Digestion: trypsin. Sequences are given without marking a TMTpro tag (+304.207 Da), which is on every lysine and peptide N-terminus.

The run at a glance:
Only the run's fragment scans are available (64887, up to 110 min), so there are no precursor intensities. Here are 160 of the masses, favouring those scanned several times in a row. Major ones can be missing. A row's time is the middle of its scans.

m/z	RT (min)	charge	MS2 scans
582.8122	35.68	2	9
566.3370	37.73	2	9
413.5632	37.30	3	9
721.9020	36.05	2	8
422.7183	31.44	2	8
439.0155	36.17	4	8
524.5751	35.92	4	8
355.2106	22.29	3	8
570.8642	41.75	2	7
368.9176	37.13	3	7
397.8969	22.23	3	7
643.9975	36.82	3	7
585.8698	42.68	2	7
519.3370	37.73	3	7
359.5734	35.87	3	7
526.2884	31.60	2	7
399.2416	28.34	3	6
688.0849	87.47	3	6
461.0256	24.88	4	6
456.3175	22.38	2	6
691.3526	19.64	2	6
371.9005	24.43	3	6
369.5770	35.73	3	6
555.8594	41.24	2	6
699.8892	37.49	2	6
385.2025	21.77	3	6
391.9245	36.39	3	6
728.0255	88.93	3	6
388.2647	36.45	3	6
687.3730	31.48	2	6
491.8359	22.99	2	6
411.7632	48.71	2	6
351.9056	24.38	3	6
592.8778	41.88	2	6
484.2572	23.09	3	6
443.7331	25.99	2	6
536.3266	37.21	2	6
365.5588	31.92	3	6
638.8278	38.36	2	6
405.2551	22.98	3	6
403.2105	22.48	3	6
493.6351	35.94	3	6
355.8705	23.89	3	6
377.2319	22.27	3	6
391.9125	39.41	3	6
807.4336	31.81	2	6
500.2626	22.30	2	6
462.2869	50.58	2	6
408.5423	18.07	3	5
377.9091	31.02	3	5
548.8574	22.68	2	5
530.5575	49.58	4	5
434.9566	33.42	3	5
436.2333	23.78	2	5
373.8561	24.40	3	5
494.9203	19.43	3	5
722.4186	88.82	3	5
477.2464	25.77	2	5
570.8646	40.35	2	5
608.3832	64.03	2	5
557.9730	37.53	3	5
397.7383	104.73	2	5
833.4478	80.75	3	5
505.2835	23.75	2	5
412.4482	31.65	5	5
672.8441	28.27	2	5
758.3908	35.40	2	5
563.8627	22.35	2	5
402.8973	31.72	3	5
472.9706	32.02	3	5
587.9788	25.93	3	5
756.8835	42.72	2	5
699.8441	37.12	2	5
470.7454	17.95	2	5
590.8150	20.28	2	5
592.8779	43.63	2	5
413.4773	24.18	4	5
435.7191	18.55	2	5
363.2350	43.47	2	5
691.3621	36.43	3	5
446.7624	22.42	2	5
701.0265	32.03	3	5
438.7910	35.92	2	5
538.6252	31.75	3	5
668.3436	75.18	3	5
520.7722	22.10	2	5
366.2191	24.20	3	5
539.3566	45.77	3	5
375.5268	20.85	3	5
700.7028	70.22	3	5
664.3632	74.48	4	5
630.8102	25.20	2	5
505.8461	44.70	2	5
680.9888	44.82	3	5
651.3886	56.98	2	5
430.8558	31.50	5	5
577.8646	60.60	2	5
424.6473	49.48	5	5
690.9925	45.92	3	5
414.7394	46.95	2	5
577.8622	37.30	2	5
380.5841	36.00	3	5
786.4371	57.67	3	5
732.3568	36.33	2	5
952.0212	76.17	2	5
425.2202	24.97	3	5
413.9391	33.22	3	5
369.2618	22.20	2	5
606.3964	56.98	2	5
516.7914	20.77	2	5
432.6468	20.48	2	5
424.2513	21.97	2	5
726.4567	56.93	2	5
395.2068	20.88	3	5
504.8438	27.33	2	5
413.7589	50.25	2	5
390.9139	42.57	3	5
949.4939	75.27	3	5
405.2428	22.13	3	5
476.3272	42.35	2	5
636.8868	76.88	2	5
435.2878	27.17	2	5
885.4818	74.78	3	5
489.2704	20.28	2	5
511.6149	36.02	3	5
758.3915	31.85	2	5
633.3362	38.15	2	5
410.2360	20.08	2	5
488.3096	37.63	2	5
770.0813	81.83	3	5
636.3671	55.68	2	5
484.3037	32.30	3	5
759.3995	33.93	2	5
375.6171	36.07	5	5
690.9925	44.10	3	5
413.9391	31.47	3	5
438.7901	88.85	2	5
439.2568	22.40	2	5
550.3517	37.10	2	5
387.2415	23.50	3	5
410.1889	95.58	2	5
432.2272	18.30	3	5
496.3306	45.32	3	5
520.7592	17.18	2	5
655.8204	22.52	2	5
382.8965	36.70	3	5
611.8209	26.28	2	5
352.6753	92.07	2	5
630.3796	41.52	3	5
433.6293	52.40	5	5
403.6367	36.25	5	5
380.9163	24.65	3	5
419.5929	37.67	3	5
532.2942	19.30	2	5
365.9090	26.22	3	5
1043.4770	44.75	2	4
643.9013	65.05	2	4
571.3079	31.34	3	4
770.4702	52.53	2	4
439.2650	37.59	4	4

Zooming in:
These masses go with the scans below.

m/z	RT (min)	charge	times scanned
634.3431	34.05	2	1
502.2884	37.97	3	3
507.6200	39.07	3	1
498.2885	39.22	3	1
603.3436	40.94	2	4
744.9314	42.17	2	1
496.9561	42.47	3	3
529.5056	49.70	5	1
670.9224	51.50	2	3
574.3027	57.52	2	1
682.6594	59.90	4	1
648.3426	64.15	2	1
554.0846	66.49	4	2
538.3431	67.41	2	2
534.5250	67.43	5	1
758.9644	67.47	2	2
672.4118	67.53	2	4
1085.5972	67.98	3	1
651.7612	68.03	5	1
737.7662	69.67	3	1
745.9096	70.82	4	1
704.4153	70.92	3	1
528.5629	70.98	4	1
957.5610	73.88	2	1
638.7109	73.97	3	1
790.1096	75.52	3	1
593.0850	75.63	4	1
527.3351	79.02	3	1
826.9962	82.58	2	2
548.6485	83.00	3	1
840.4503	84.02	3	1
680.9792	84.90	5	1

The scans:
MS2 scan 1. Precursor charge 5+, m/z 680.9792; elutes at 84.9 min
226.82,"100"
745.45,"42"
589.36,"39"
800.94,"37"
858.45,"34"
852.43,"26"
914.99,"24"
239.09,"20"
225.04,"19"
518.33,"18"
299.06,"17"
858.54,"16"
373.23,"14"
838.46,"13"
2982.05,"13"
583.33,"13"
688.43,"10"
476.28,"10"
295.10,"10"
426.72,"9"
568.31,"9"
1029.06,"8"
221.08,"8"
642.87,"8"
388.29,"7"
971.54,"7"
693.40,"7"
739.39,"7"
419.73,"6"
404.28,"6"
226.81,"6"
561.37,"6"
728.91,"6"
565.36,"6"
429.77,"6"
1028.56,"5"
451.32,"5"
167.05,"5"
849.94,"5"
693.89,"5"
Best hit: VNAVGLVASTENLIN(deam)GSATKPGDVHTAR (prob. 0.99)
What each peak is:
404.28  b1
426.72  y8 2+
518.33  b2
561.37  a3
583.33  y5
589.36  b3
642.87  y9 2+
688.43  b4
693.40  y10 2+
728.91  y11 2+
745.45  b5
800.94  y13 2+
849.94  y14-NH3 2+
852.43  y8
858.45  y14 2+
858.54  b6
914.99  y15 2+
971.54  y16 2+
1028.56  y17 2+
1029.06  y17 2+ isotope

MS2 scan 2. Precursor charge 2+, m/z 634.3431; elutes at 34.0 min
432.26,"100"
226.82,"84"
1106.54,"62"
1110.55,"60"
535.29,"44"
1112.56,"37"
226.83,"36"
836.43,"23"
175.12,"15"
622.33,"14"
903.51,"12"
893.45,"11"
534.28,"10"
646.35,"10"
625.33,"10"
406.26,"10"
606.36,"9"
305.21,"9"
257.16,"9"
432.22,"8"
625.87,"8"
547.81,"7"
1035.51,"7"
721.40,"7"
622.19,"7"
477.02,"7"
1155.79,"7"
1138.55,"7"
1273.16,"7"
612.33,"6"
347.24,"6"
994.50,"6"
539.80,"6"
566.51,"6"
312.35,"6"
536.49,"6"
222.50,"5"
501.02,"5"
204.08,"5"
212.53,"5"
Best hit: TSEVDGTVR (prob. 0.99)
What each peak is:
175.12  y1
257.16  y2-NH3
305.21  intact tag
406.26  b1
432.26  y4
622.33  b3
625.33  p-H2O 2+
646.35  y6
721.40  b4
836.43  b5
893.45  b6
994.50  b7

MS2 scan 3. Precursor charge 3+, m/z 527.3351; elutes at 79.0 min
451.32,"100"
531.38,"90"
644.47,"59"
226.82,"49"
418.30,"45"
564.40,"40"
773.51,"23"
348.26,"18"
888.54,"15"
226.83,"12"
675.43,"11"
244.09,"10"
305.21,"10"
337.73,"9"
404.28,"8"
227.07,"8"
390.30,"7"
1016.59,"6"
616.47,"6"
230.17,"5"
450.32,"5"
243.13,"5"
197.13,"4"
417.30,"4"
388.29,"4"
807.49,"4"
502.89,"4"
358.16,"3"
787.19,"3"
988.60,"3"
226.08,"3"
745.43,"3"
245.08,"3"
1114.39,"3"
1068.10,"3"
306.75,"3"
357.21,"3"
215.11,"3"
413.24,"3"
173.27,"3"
Best hit: LLLEDQLK (prob. 0.99)
What each peak is:
227.07  int. ED-H2O
243.13  int. LE
244.09  int. DQ
245.08  int. ED
305.21  intact tag
358.16  int. LED
390.30  a1
418.30  b1
451.32  y1
531.38  b2
564.40  y2
616.47  a3
644.47  b3
675.43  y3-NH3
773.51  b4
807.49  y4
888.54  b5
988.60  a6
1016.59  b6

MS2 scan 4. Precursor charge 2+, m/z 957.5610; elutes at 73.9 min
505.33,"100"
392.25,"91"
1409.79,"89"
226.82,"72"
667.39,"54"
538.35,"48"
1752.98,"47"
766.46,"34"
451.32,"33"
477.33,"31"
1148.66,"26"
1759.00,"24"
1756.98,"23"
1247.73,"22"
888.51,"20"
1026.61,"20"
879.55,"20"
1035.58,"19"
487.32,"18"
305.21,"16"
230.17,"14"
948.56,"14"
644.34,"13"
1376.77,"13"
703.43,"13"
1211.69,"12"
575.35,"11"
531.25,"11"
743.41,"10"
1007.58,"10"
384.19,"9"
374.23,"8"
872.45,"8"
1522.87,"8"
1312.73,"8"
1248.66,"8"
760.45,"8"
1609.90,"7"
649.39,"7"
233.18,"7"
Best hit: SIPTGQFLVESK (prob. 0.99)
What each peak is:
305.21  intact tag
384.19  int. PTGQ
392.25  b1
451.32  y1
477.33  a2
487.32  b2-H2O
505.33  b2
531.25  int. PTGQF
538.35  y2
644.34  int. PTGQFL
649.39  y3-H2O
667.39  y3
703.43  b4
760.45  b5
766.46  y4
879.55  y5
888.51  b6
948.56  p-H2O 2+
1007.58  a7
1026.61  y6
1035.58  b7
1148.66  b8
1211.69  y8
1247.73  b9
1312.73  y9
1376.77  b10
1409.79  y10
1522.87  y11

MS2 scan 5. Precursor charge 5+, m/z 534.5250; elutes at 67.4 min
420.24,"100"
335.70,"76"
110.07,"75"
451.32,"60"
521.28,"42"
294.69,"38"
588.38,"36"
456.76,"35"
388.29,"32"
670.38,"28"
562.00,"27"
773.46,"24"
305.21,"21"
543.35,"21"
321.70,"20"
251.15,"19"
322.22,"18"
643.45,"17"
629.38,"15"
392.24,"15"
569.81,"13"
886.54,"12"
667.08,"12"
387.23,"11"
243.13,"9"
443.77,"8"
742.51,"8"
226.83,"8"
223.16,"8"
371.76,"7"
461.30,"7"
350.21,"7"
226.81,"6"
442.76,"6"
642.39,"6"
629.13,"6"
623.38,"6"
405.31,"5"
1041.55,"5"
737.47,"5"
Best hit: DIHLEEPIKVLGQHK (prob. 0.99)
What each peak is:
110.07  imm H
223.16  int. IH-CO
243.13  int. LE
251.15  int. IH
294.69  y2 2+
305.21  intact tag
335.70  b3 2+
350.21  y3-NH3 2+
387.23  y4 2+
392.24  b4 2+
420.24  b1
443.77  y5 2+
451.32  y1
456.76  b5 2+
521.28  b6 2+
543.35  y9 3+
562.00  b9 3+
569.81  b7 2+
588.38  y2
629.38  y11 3+
642.39  a3
643.45  int. PIK
667.08  y12 3+
670.38  b3
742.51  int. PIKV
773.46  y4
886.54  y5
1041.55  b6

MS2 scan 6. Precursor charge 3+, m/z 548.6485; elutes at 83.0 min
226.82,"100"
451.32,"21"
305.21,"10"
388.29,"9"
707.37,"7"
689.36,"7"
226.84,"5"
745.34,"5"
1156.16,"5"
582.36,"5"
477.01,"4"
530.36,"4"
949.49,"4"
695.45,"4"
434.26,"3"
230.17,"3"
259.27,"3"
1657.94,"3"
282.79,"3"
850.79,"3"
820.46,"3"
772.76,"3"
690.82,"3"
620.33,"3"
Best hit: EWSIELMK (prob. 0.99)
What each peak is:
305.21  intact tag
434.26  b1
451.32  y1
582.36  y2
620.33  b2
689.36  b3-H2O
695.45  y3
707.37  b3
949.49  b5

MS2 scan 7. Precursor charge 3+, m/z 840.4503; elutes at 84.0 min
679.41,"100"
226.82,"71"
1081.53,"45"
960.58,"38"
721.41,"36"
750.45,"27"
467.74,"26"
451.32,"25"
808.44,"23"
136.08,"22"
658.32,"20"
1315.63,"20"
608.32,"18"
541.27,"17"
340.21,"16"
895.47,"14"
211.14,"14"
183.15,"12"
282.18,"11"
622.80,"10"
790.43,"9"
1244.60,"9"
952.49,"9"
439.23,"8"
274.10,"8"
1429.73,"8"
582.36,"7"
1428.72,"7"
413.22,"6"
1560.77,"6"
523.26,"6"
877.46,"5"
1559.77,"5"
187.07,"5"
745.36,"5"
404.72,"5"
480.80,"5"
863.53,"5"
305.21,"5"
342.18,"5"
Best hit: TSDISSGEYAIMPLAPMK (prob. 0.99)
What each peak is:
136.08  imm Y
183.15  int. PL-CO
187.07  int. GE
211.14  int. PL
274.10  int. SGE
282.18  int. PLA
305.21  intact tag
340.21  y3 2+
342.18  int. IMP
413.22  int. AIMP
451.32  y1
480.80  y6 2+
582.36  y2
608.32  b3
679.41  y3
721.41  b4
750.45  y4
790.43  b5-H2O
808.44  b5
863.53  y5
877.46  b6-H2O
895.47  b6
952.49  b7
960.58  y6
1081.53  b8
1244.60  b9
1315.63  b10
1428.72  b11
1429.73  b11 isotope
1559.77  b12
1560.77  b12 isotope

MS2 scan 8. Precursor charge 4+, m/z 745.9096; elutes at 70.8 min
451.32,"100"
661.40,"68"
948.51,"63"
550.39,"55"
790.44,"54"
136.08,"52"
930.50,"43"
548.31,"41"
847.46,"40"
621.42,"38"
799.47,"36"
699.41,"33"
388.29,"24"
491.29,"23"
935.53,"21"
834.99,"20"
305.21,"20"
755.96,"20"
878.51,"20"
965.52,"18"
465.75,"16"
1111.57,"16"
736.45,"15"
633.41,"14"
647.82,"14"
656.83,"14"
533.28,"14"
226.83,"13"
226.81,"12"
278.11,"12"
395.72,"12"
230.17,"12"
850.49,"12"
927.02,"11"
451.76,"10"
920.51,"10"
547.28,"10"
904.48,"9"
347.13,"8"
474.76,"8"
Best hit: WGLEGTYNSASLKDNDAVK (prob. 0.99)
What each peak is:
136.08  imm Y
278.11  int. YN
305.21  intact tag
451.32  y1
491.29  b1
548.31  b2
550.39  y2
621.42  y3
661.40  b3
699.41  y7 2+
736.45  y4
755.96  y8 2+
790.44  b4
799.47  y9 2+
834.99  y10 2+
847.46  b5
850.49  y5
878.51  y11 2+
920.51  a6
927.02  y12-NH3 2+
930.50  b6-H2O
935.53  y12 2+
948.51  b6
965.52  y6
1111.57  b7

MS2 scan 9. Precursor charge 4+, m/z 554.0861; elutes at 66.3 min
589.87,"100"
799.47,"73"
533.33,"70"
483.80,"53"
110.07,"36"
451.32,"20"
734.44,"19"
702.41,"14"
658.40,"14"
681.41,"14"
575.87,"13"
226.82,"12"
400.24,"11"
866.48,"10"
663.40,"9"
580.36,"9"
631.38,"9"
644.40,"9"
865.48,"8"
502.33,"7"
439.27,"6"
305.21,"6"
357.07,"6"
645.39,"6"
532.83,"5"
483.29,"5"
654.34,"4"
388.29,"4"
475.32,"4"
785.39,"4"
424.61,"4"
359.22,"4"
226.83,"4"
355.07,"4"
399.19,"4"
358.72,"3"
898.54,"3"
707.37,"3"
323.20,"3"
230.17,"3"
Best hit: NKDVIHVPAETLLR (prob. 0.99)
What each peak is:
110.07  imm H
305.21  intact tag
399.19  int. PAET
400.24  y7 2+
439.27  b6 3+
483.80  b3 2+
502.33  y4
533.33  b4 2+
589.87  b5 2+
631.38  y5
658.40  b6 2+
702.41  y6
799.47  y7
898.54  y8
Looks chimeric with: GLSTAMITEK (3+), giving y1 451.32, b2 475.32, y2 580.36, b4 663.40, y3 681.41, b5 734.44, b6 865.48

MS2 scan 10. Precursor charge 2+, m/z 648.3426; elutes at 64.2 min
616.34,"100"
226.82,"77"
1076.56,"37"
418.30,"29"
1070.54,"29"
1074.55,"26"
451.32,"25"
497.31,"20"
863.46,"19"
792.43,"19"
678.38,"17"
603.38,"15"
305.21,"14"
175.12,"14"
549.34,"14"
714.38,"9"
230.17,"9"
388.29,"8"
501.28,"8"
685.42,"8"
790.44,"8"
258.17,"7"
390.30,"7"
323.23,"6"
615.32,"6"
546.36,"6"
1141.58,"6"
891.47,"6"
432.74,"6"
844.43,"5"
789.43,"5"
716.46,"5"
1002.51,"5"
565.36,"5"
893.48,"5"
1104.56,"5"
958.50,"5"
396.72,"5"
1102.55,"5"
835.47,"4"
Best hit: M(ox)YYPFVR (prob. 0.90)
What each peak is:
175.12  y1
305.21  intact tag
501.28  y4-NH3
615.32  b2
616.34  p-CH4SO 2+
714.38  b3-CH4SO
844.43  y6
958.50  b5-CH4SO

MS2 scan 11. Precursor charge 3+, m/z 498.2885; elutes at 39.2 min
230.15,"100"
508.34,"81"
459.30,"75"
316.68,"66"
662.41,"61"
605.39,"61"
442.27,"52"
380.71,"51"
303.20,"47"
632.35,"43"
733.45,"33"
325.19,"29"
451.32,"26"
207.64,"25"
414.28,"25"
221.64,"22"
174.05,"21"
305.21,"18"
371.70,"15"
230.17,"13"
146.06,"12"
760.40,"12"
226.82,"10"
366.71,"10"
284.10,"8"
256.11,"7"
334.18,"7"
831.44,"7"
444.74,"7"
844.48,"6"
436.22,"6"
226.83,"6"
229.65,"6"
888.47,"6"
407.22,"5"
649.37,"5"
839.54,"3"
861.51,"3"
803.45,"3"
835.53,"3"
Best hit: HW(kyn)QAGPGK (prob. 0.90)
What each peak is:
221.64  b1 2+
303.20  y3 2+
305.21  intact tag
316.68  b2 2+
371.70  b3-H2O 2+
380.71  b3 2+
407.22  b4-H2O 2+
414.28  a1
436.22  b5-NH3 2+
442.27  b1
444.74  b5 2+
451.32  y1
508.34  y2
605.39  y3
632.35  b2
662.41  y4
733.45  y5
760.40  b3
803.45  a4
831.44  b4
844.48  y6-NH3
861.51  y6
888.47  b5

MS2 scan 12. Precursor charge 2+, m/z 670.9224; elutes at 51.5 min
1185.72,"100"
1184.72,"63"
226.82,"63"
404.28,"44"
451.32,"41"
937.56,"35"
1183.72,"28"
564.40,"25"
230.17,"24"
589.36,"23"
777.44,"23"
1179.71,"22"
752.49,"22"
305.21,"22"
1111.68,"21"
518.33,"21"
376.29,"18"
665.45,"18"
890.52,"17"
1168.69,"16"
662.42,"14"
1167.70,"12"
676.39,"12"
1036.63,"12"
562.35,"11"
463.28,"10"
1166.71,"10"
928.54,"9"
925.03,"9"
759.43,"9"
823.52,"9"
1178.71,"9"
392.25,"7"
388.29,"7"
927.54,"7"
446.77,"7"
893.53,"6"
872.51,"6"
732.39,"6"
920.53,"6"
Best hit: VNASTLK (prob. 0.99)
What each peak is:
305.21  intact tag
376.29  a1
404.28  b1
451.32  y1
518.33  b2
564.40  y2
589.36  b3
665.45  y3
676.39  b4
752.49  y4
759.43  b5-H2O
777.44  b5
823.52  y5
872.51  b6-H2O
890.52  b6
920.53  y6-NH3
937.56  y6

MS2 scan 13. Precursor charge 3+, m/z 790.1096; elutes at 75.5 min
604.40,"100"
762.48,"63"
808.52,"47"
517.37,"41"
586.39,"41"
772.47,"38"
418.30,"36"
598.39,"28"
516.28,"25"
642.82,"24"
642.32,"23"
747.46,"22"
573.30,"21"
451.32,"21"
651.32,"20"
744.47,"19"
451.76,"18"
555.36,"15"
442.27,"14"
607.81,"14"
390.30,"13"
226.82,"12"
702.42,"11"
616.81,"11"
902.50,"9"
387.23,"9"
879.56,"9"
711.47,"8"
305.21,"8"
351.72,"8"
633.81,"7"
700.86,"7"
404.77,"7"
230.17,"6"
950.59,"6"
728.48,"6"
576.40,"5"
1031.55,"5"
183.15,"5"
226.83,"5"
Best hit: HIFAEENSSVAAPLFK (prob. 0.99)
What each peak is:
305.21  intact tag
351.72  b3 2+
387.23  b4 2+
404.77  y4 2+
442.27  b1
451.32  y1
451.76  b5 2+
516.28  b6 2+
555.36  b2
573.30  b7 2+
598.39  y2
607.81  b8-H2O 2+
616.81  b8 2+
651.32  b9-H2O 2+
700.86  b10-H2O 2+
702.42  b3
711.47  y3
808.52  y4
879.56  y5
902.50  b5
950.59  y6
1031.55  b6

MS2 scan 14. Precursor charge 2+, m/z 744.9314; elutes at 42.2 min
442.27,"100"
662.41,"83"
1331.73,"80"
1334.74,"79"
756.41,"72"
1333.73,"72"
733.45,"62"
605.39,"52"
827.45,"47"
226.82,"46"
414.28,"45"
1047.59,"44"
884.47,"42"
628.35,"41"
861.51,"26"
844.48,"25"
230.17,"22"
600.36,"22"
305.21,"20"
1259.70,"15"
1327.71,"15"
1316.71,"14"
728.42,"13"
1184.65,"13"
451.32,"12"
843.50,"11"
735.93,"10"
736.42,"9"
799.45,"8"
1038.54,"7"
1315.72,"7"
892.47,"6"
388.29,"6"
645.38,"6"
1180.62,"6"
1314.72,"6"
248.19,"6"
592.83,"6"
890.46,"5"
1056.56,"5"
Compared with scan 11, the neutral mass is about 4.00 Da lighter. Recurring here: scan 11's b1, y1, y3, y4, y5 and y6. Shifted by that mass: that scan's b2 to 628.35, b3 to 756.41, b4 to 827.45, b5 to 884.47.
Best hit: HWQAGPGK (prob. 0.99)
What each peak is:
305.21  intact tag
414.28  a1
442.27  b1
451.32  y1
600.36  a2
605.39  y3
628.35  b2
662.41  y4
728.42  a3
733.45  y5
735.93  p-H2O 2+
736.42  p-NH3 2+
756.41  b3
799.45  a4
827.45  b4
844.48  y6-NH3
861.51  y6
884.47  b5
1038.54  b7
1047.59  y7

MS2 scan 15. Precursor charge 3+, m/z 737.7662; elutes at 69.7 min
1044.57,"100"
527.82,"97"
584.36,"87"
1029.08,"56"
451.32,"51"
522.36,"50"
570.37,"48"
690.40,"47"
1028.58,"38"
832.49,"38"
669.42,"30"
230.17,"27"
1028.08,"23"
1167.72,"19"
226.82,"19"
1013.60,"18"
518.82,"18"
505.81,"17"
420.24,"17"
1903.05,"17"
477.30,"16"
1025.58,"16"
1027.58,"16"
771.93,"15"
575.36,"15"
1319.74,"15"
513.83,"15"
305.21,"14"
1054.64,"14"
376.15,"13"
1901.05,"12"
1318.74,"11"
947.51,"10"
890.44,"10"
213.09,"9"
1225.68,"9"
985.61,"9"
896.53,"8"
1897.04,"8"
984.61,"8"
Best hit: DKTTIPDYFAK (prob. 0.99)
What each peak is:
213.09  int. PD
305.21  intact tag
376.15  int. PDY
420.24  b1
451.32  y1
477.30  b3 2+
518.82  b4-H2O 2+
522.36  y2
527.82  b4 2+
575.36  b5-H2O 2+
584.36  b5 2+
669.42  y3
690.40  b7 2+
771.93  b8 2+
832.49  y4
896.53  y10 2+
947.51  y5
1044.57  y6
1054.64  b4
1167.72  b5

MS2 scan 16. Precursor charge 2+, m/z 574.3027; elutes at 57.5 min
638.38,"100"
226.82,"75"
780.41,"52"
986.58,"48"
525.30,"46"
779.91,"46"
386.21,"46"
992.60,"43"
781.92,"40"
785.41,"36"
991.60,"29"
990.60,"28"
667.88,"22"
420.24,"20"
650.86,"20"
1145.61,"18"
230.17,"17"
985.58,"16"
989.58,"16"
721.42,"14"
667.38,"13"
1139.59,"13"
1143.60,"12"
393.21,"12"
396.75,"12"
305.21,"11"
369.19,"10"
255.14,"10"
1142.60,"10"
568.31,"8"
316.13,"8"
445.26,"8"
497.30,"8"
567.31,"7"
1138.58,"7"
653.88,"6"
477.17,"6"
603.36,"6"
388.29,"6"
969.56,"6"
Best hit: GYLM(ox)VSAS (prob. 0.90)
What each peak is:
305.21  intact tag
497.30  a2
525.30  b2
638.38  b3
721.42  b4-CH4SO
785.41  b4

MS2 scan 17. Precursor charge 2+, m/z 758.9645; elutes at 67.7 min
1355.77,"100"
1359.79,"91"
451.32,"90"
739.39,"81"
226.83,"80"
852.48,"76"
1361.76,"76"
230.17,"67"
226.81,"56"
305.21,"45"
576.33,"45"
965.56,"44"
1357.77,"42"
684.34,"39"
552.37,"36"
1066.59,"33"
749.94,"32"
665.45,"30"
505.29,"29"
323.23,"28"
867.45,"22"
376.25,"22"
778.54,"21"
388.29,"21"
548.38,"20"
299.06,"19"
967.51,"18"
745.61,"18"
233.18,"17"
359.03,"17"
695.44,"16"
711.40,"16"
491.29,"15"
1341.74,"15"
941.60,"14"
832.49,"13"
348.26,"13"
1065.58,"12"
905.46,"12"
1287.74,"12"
Best hit: AEAYILTK (prob. 0.99)
What each peak is:
305.21  intact tag
348.26  a1
376.25  b1
451.32  y1
505.29  b2
552.37  y2
576.33  b3
665.45  y3
711.40  a4
739.39  b4
778.54  y4
852.48  b5
941.60  y5
965.56  b6

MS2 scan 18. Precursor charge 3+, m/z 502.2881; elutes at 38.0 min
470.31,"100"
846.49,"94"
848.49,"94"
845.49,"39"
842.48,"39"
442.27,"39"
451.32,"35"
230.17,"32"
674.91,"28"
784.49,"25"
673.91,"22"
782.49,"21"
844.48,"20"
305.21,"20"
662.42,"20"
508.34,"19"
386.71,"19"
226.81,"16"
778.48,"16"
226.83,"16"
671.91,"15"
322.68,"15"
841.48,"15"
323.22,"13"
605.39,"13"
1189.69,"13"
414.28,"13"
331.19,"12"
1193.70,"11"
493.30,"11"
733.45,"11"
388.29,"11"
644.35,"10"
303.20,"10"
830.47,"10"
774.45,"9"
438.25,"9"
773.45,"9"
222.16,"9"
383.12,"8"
Relative to scan 14, the neutral mass is about 15.99 Da heavier. Recurring here: that scan's b1, y1, y3, y4 and y5. Moved by the same mass: that scan's b2 to 644.35.
Best hit: HW(ox)QAGPGK (prob. 0.75)
What each peak is:
303.20  y3 2+
305.21  intact tag
322.68  b2 2+
386.71  b3 2+
414.28  a1
442.27  b1
451.32  y1
508.34  y2
605.39  y3
644.35  b2
662.42  y4
733.45  y5
844.48  y6-NH3

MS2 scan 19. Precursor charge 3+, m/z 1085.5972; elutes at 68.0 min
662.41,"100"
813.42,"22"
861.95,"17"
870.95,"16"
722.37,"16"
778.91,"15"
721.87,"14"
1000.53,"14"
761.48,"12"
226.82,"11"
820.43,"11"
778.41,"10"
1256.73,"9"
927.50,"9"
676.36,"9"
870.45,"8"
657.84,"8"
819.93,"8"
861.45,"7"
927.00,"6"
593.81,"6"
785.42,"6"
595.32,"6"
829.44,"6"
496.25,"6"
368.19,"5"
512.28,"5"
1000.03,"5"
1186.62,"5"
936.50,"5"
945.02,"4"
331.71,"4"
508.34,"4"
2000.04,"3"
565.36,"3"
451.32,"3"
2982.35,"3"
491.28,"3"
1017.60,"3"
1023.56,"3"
Best hit: GEGQHPLYQQLTTLQPAAQQVPGGK (prob. 0.99)
What each peak is:
331.71  y4 2+
368.19  int. QPAA
451.32  y1
491.28  b2
496.25  int. PAAQQ
508.34  y2
512.28  b7 2+
565.36  y3
593.81  b8 2+
595.32  int. PAAQQV
657.84  b9 2+
662.41  y4
676.36  b4
721.87  b10 2+
722.37  b10 2+ isotope
761.48  y5
778.41  b11 2+
778.91  b11 2+ isotope
785.42  a5
813.42  b5
819.93  b12-H2O 2+
820.43  b12-NH3 2+
870.45  b13-H2O 2+
870.95  b13-NH3 2+
927.00  b14-H2O 2+
927.50  b14-H2O 2+ isotope
1000.03  b15 2+
1017.60  y7
1023.56  b7
1186.62  b8
1256.73  y10

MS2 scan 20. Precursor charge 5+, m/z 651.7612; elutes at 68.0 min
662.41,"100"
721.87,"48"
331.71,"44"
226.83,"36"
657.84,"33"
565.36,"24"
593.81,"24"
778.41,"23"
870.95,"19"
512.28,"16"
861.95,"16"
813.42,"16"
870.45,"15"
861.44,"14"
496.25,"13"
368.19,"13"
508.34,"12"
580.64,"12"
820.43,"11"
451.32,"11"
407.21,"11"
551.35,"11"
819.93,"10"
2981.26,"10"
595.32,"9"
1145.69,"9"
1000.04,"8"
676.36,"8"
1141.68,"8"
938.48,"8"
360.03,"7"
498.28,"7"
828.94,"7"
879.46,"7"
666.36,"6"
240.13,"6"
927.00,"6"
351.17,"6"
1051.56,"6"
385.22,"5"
The same neutral mass as scan 19, at another charge and at about the same time. Shared peaks include scan 19's b10 2+, b11 2+, b15 2+, y1, y2, y3, y4 and y4 2+.
Best hit: GEGQHPLYQQLTTLQPAAQQVPGGK (prob. 0.99)
What each peak is:
240.13  int. PAA
331.71  y4 2+
368.19  int. QPAA
407.21  b5 2+
451.32  y1
496.25  int. PAAQQ
508.34  y2
512.28  b7 2+
565.36  y3
593.81  b8 2+
595.32  int. PAAQQV
657.84  b9 2+
662.41  y4
676.36  b4
721.87  b10 2+
778.41  b11 2+
813.42  b5
819.93  b12-H2O 2+
820.43  b12-NH3 2+
828.94  b12 2+
870.45  b13-H2O 2+
870.95  b13-NH3 2+
879.46  b13 2+
927.00  b14-H2O 2+
1000.04  b15 2+

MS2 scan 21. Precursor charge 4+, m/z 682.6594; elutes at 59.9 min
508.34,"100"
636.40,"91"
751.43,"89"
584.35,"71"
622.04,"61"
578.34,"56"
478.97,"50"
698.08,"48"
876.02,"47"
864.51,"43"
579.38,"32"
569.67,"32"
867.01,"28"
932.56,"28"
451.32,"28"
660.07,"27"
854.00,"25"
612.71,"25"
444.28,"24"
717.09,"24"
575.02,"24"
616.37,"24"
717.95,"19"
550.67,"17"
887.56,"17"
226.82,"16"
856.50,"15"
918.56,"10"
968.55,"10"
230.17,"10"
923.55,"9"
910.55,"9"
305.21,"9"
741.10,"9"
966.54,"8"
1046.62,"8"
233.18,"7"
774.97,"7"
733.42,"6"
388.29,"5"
Best hit: RIVVDKDNTTIIDGAGK (prob. 0.99)
What each peak is:
305.21  intact tag
444.28  b5 2+
451.32  y1
478.97  b7 3+
508.34  y2
550.67  b9 3+
579.38  y3
584.35  b10 3+
622.04  b11 3+
636.40  y4
698.08  b13 3+
717.09  b14 3+
717.95  b7 2+
733.42  y5-H2O
751.43  y5
774.97  b8 2+
864.51  y6
867.01  b10-H2O 2+
876.02  b10 2+
887.56  b5
923.55  b11-H2O 2+
932.56  b11 2+
1046.62  b13 2+

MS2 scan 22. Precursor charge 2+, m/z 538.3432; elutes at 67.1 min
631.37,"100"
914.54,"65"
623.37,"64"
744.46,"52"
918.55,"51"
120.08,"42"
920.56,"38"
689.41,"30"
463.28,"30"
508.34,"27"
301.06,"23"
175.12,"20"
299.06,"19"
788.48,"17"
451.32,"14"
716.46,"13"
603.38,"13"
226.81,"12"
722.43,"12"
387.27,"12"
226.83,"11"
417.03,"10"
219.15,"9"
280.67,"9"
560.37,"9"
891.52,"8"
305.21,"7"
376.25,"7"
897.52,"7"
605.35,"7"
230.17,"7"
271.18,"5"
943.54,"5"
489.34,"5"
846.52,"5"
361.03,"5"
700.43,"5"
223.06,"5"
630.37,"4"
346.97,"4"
Best hit: ALAEVLR (prob. 0.90)
What each peak is:
175.12  y1
271.18  y2-NH3
305.21  intact tag
376.25  b1
387.27  y3
489.34  b2
560.37  b3
689.41  b4
700.43  y6
788.48  b5

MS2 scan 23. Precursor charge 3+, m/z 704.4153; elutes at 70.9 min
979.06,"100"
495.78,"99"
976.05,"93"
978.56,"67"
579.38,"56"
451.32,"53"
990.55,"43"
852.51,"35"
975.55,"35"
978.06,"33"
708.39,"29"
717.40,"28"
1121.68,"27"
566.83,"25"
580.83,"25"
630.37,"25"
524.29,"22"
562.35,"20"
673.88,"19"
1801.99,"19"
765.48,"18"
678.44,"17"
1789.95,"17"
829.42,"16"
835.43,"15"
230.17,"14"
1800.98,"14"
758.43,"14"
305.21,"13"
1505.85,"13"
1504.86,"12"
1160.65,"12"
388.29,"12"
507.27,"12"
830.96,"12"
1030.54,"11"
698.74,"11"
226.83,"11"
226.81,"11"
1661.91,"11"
Best hit: SDRVLDGIVSSVQK (prob. 0.99)
What each peak is:
305.21  intact tag
451.32  y1
495.78  b6 2+
507.27  b2
524.29  b7 2+
562.35  y2-NH3
579.38  y2
580.83  b8 2+
630.37  b9 2+
673.88  b10 2+
678.44  y3
698.74  p-NH3 3+
708.39  b11-H2O 2+
717.40  b11 2+
765.48  y4
830.96  b13 2+
852.51  y5
990.55  b6
1030.54  b7-NH3
1121.68  y8
1160.65  b8

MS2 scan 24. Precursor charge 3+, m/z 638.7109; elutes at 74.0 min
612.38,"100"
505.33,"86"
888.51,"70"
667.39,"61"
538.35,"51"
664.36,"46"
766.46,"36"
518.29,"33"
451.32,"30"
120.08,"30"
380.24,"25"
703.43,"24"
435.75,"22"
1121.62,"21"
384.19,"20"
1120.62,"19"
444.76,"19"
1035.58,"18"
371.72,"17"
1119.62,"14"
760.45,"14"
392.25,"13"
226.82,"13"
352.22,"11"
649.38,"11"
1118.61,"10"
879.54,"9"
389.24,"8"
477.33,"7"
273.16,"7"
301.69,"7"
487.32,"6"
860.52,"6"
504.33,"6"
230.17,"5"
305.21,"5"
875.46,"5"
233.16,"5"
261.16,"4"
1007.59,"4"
Same neutral mass as scan 4, in a different charge state and at about the same time. Recurring here: scan 4's b5, b6, b7, y1, y2, y3, y4 and y5.
Best hit: SIPTGQFLVESK (prob. 0.99)
What each peak is:
120.08  imm F
233.16  int. FL-CO
261.16  int. FL
305.21  intact tag
384.19  int. PTGQ
392.25  b1
451.32  y1
477.33  a2
487.32  b2-H2O
505.33  b2
538.35  y2
649.38  y3-H2O
667.39  y3
703.43  b4
760.45  b5
766.46  y4
860.52  a6
879.54  y5
888.51  b6
1035.58  b7

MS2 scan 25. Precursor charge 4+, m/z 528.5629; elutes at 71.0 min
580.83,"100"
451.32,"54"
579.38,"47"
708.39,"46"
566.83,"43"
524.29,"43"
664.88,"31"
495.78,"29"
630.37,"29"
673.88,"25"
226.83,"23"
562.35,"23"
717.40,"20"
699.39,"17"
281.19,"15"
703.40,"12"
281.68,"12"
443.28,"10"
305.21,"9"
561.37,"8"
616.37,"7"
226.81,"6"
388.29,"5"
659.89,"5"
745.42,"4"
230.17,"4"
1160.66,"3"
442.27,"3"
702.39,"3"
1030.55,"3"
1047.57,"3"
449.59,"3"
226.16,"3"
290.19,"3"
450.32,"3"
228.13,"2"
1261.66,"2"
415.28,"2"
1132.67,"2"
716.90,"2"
The same neutral mass as scan 23, at another charge and at about the same time. Shared peaks include that scan's b7 2+, b8, b8 2+, b9 2+, b10 2+, b11 2+, y1 and y2.
Best hit: SDRVLDGIVSSVQK (prob. 0.99)
What each peak is:
226.16  y1 2+
228.13  int. VQ
281.68  y2-NH3 2+
290.19  y2 2+
305.21  intact tag
451.32  y1
495.78  b6 2+
524.29  b7 2+
561.37  y2-H2O
562.35  y2-NH3
579.38  y2
580.83  b8 2+
630.37  b9 2+
664.88  b10-H2O 2+
673.88  b10 2+
708.39  b11-H2O 2+
717.40  b11 2+
745.42  b4-NH3
1030.55  b7-NH3
1047.57  b7
1160.66  b8

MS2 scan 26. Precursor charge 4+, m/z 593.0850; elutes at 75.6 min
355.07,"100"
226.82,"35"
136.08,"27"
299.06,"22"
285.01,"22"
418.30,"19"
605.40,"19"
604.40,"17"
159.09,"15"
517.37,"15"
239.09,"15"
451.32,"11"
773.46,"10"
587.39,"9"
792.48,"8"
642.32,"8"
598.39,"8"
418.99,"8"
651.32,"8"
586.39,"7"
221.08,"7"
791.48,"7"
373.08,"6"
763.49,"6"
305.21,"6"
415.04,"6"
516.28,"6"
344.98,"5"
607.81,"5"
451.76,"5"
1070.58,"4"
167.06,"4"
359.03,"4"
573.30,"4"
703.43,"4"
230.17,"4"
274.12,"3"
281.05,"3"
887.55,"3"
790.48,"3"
Best hit: HIFAEENSSVAAPLFK as its M+1 isotope (prob. 0.90)
What each peak is:
305.21  intact tag
451.32  y1
451.76  b5 2+
516.28  b6 2+
573.30  b7 2+
598.39  y2
607.81  b8-H2O 2+
651.32  b9-H2O 2+
773.46  b4

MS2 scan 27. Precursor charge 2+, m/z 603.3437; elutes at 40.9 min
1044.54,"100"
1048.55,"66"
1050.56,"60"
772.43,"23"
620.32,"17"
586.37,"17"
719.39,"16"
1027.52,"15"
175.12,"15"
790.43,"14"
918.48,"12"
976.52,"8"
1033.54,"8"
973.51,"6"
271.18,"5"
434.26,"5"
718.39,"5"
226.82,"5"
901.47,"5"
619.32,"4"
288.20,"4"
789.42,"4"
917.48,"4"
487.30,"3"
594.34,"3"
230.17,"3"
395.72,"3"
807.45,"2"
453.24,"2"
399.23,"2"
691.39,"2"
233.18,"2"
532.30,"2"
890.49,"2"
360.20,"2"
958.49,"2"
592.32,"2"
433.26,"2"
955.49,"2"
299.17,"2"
Best hit: EGEVAQIR (prob. 0.99)
What each peak is:
175.12  y1
271.18  y2-NH3
288.20  y2
299.17  int. VAQ
399.23  y3-NH3
434.26  b1
487.30  y4
586.37  y5
592.32  a3
594.34  p-H2O 2+
620.32  b3
691.39  a4
719.39  b4
772.43  y7
790.43  b5
890.49  a6
918.48  b6

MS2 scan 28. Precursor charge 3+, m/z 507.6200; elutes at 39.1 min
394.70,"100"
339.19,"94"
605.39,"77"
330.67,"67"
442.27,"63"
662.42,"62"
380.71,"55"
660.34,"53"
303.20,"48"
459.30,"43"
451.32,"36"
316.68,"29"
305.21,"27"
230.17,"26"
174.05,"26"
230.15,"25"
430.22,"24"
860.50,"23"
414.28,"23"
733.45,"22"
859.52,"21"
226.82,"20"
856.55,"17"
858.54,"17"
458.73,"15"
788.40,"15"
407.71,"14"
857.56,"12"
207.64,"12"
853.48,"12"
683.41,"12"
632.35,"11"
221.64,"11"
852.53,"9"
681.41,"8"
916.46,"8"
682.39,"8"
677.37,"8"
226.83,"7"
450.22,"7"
Against scan 14, this peptide measures about 31.99 Da heavier. Recurring here: that scan's b1, y1, y3, y4 and y5. Shifted by that mass: that scan's b2 to 660.34, b3 to 788.40, b5 to 916.46.
Best hit: HW(diox)QAGPGK (prob. 0.90)
What each peak is:
221.64  b1 2+
303.20  y3 2+
305.21  intact tag
330.67  b2 2+
394.70  b3 2+
414.28  a1
430.22  b4 2+
442.27  b1
450.22  b5-NH3 2+
451.32  y1
458.73  b5 2+
605.39  y3
632.35  a2
660.34  b2
662.42  y4
733.45  y5
788.40  b3
916.46  b5

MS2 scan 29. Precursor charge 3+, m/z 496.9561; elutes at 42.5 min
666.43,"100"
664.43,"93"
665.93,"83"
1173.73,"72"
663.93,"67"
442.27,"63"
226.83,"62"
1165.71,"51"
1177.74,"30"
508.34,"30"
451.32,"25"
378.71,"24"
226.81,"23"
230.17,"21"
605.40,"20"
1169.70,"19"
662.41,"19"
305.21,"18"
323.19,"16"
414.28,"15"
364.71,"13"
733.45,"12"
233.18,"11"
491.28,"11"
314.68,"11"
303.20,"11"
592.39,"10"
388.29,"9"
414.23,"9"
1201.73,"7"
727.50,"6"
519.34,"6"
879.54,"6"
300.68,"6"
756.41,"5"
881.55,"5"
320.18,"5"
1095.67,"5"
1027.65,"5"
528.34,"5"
The same neutral mass as scan 14, at another charge and at about the same time. Shared peaks include scan 14's b1, b3, y1, y3, y4 and y5.
Best hit: HWQAGPGK (prob. 0.99)
What each peak is:
303.20  y3 2+
305.21  intact tag
314.68  b2 2+
378.71  b3 2+
414.23  b4 2+
414.28  a1
442.27  b1
451.32  y1
491.28  p-NH3 3+
508.34  y2
605.40  y3
662.41  y4
733.45  y5
756.41  b3

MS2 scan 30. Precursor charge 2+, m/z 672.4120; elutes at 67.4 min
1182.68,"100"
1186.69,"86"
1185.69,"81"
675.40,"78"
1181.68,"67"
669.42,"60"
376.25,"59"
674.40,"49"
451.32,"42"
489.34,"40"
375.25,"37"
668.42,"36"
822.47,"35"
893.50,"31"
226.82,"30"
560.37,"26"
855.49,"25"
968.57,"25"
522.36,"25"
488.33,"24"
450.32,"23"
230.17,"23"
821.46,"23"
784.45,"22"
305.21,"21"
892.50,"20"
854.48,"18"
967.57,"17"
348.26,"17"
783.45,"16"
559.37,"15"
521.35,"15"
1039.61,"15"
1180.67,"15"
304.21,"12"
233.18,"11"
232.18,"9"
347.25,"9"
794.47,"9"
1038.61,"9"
Best hit: ALADFAK (prob. 0.99)
What each peak is:
305.21  intact tag
348.26  a1
376.25  b1
451.32  y1
489.34  b2
522.36  y2
560.37  b3
669.42  y3
675.40  b4
784.45  y4
794.47  a5
822.47  b5
855.49  y5
893.50  b6
968.57  y6

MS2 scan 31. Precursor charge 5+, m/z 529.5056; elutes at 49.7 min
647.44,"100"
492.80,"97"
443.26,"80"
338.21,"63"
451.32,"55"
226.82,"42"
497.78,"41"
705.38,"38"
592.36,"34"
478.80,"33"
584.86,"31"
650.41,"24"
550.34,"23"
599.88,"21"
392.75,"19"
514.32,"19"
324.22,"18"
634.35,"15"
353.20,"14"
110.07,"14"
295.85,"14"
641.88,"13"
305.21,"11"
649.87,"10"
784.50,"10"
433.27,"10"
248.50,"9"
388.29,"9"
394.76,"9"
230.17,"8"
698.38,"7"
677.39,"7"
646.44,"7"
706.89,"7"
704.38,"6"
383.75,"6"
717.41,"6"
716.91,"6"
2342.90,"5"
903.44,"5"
Best hit: RNM(ox)INVALNNGTLQHPVK (prob. 0.60)
What each peak is:
110.07  imm H
305.21  intact tag
324.22  y3 2+
392.75  y4 2+
451.32  y1
592.36  y8 2+
647.44  y3
704.38  b3-H2O
784.50  y4

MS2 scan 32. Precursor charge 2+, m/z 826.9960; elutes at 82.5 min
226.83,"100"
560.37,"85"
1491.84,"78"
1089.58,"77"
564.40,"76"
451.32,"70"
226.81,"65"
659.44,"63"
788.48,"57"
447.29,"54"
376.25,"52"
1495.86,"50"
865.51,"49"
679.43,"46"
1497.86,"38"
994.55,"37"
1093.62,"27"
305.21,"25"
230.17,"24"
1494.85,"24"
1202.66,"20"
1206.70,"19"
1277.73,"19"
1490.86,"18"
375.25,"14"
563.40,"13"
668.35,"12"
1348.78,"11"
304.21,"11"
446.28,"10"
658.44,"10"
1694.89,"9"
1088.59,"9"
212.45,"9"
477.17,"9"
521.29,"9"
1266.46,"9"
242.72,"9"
Best hit: AALVEWDLK (prob. 0.99)
What each peak is:
305.21  intact tag
376.25  b1
447.29  b2
451.32  y1
560.37  b3
564.40  y2
659.44  b4
679.43  y3
788.48  b5
865.51  y4
994.55  y5
1089.58  b7
1093.62  y6
1202.66  b8
1206.70  y7
1277.73  y8

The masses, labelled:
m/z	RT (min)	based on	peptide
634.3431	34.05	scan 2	TSEVDGTVR
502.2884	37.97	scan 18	HW(ox)QAGPGK (uncertain)
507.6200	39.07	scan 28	HW(diox)QAGPGK
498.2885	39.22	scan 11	HW(kyn)QAGPGK
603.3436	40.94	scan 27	EGEVAQIR
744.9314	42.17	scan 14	HWQAGPGK
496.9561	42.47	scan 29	HWQAGPGK
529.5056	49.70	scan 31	RNM(ox)INVALNNGTLQHPVK (uncertain)
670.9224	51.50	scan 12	VNASTLK
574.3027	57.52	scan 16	GYLM(ox)VSAS
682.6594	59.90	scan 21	RIVVDKDNTTIIDGAGK
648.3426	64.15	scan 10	M(ox)YYPFVR
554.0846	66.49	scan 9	NKDVIHVPAETLLR
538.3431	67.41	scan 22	ALAEVLR
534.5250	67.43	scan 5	DIHLEEPIKVLGQHK
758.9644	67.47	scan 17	AEAYILTK
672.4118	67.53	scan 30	ALADFAK
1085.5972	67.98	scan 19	GEGQHPLYQQLTTLQPAAQQVPGGK
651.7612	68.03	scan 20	GEGQHPLYQQLTTLQPAAQQVPGGK
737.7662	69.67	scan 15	DKTTIPDYFAK
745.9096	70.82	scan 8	WGLEGTYNSASLKDNDAVK
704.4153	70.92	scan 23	SDRVLDGIVSSVQK
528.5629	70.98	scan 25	SDRVLDGIVSSVQK
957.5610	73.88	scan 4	SIPTGQFLVESK
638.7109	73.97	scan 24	SIPTGQFLVESK
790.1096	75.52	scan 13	HIFAEENSSVAAPLFK
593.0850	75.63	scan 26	HIFAEENSSVAAPLFK as its M+1 isotope
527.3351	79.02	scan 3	LLLEDQLK
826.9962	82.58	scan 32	AALVEWDLK
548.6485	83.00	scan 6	EWSIELMK
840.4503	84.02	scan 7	TSDISSGEYAIMPLAPMK
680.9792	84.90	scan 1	VNAVGLVASTENLIN(deam)GSATKPGDVHTAR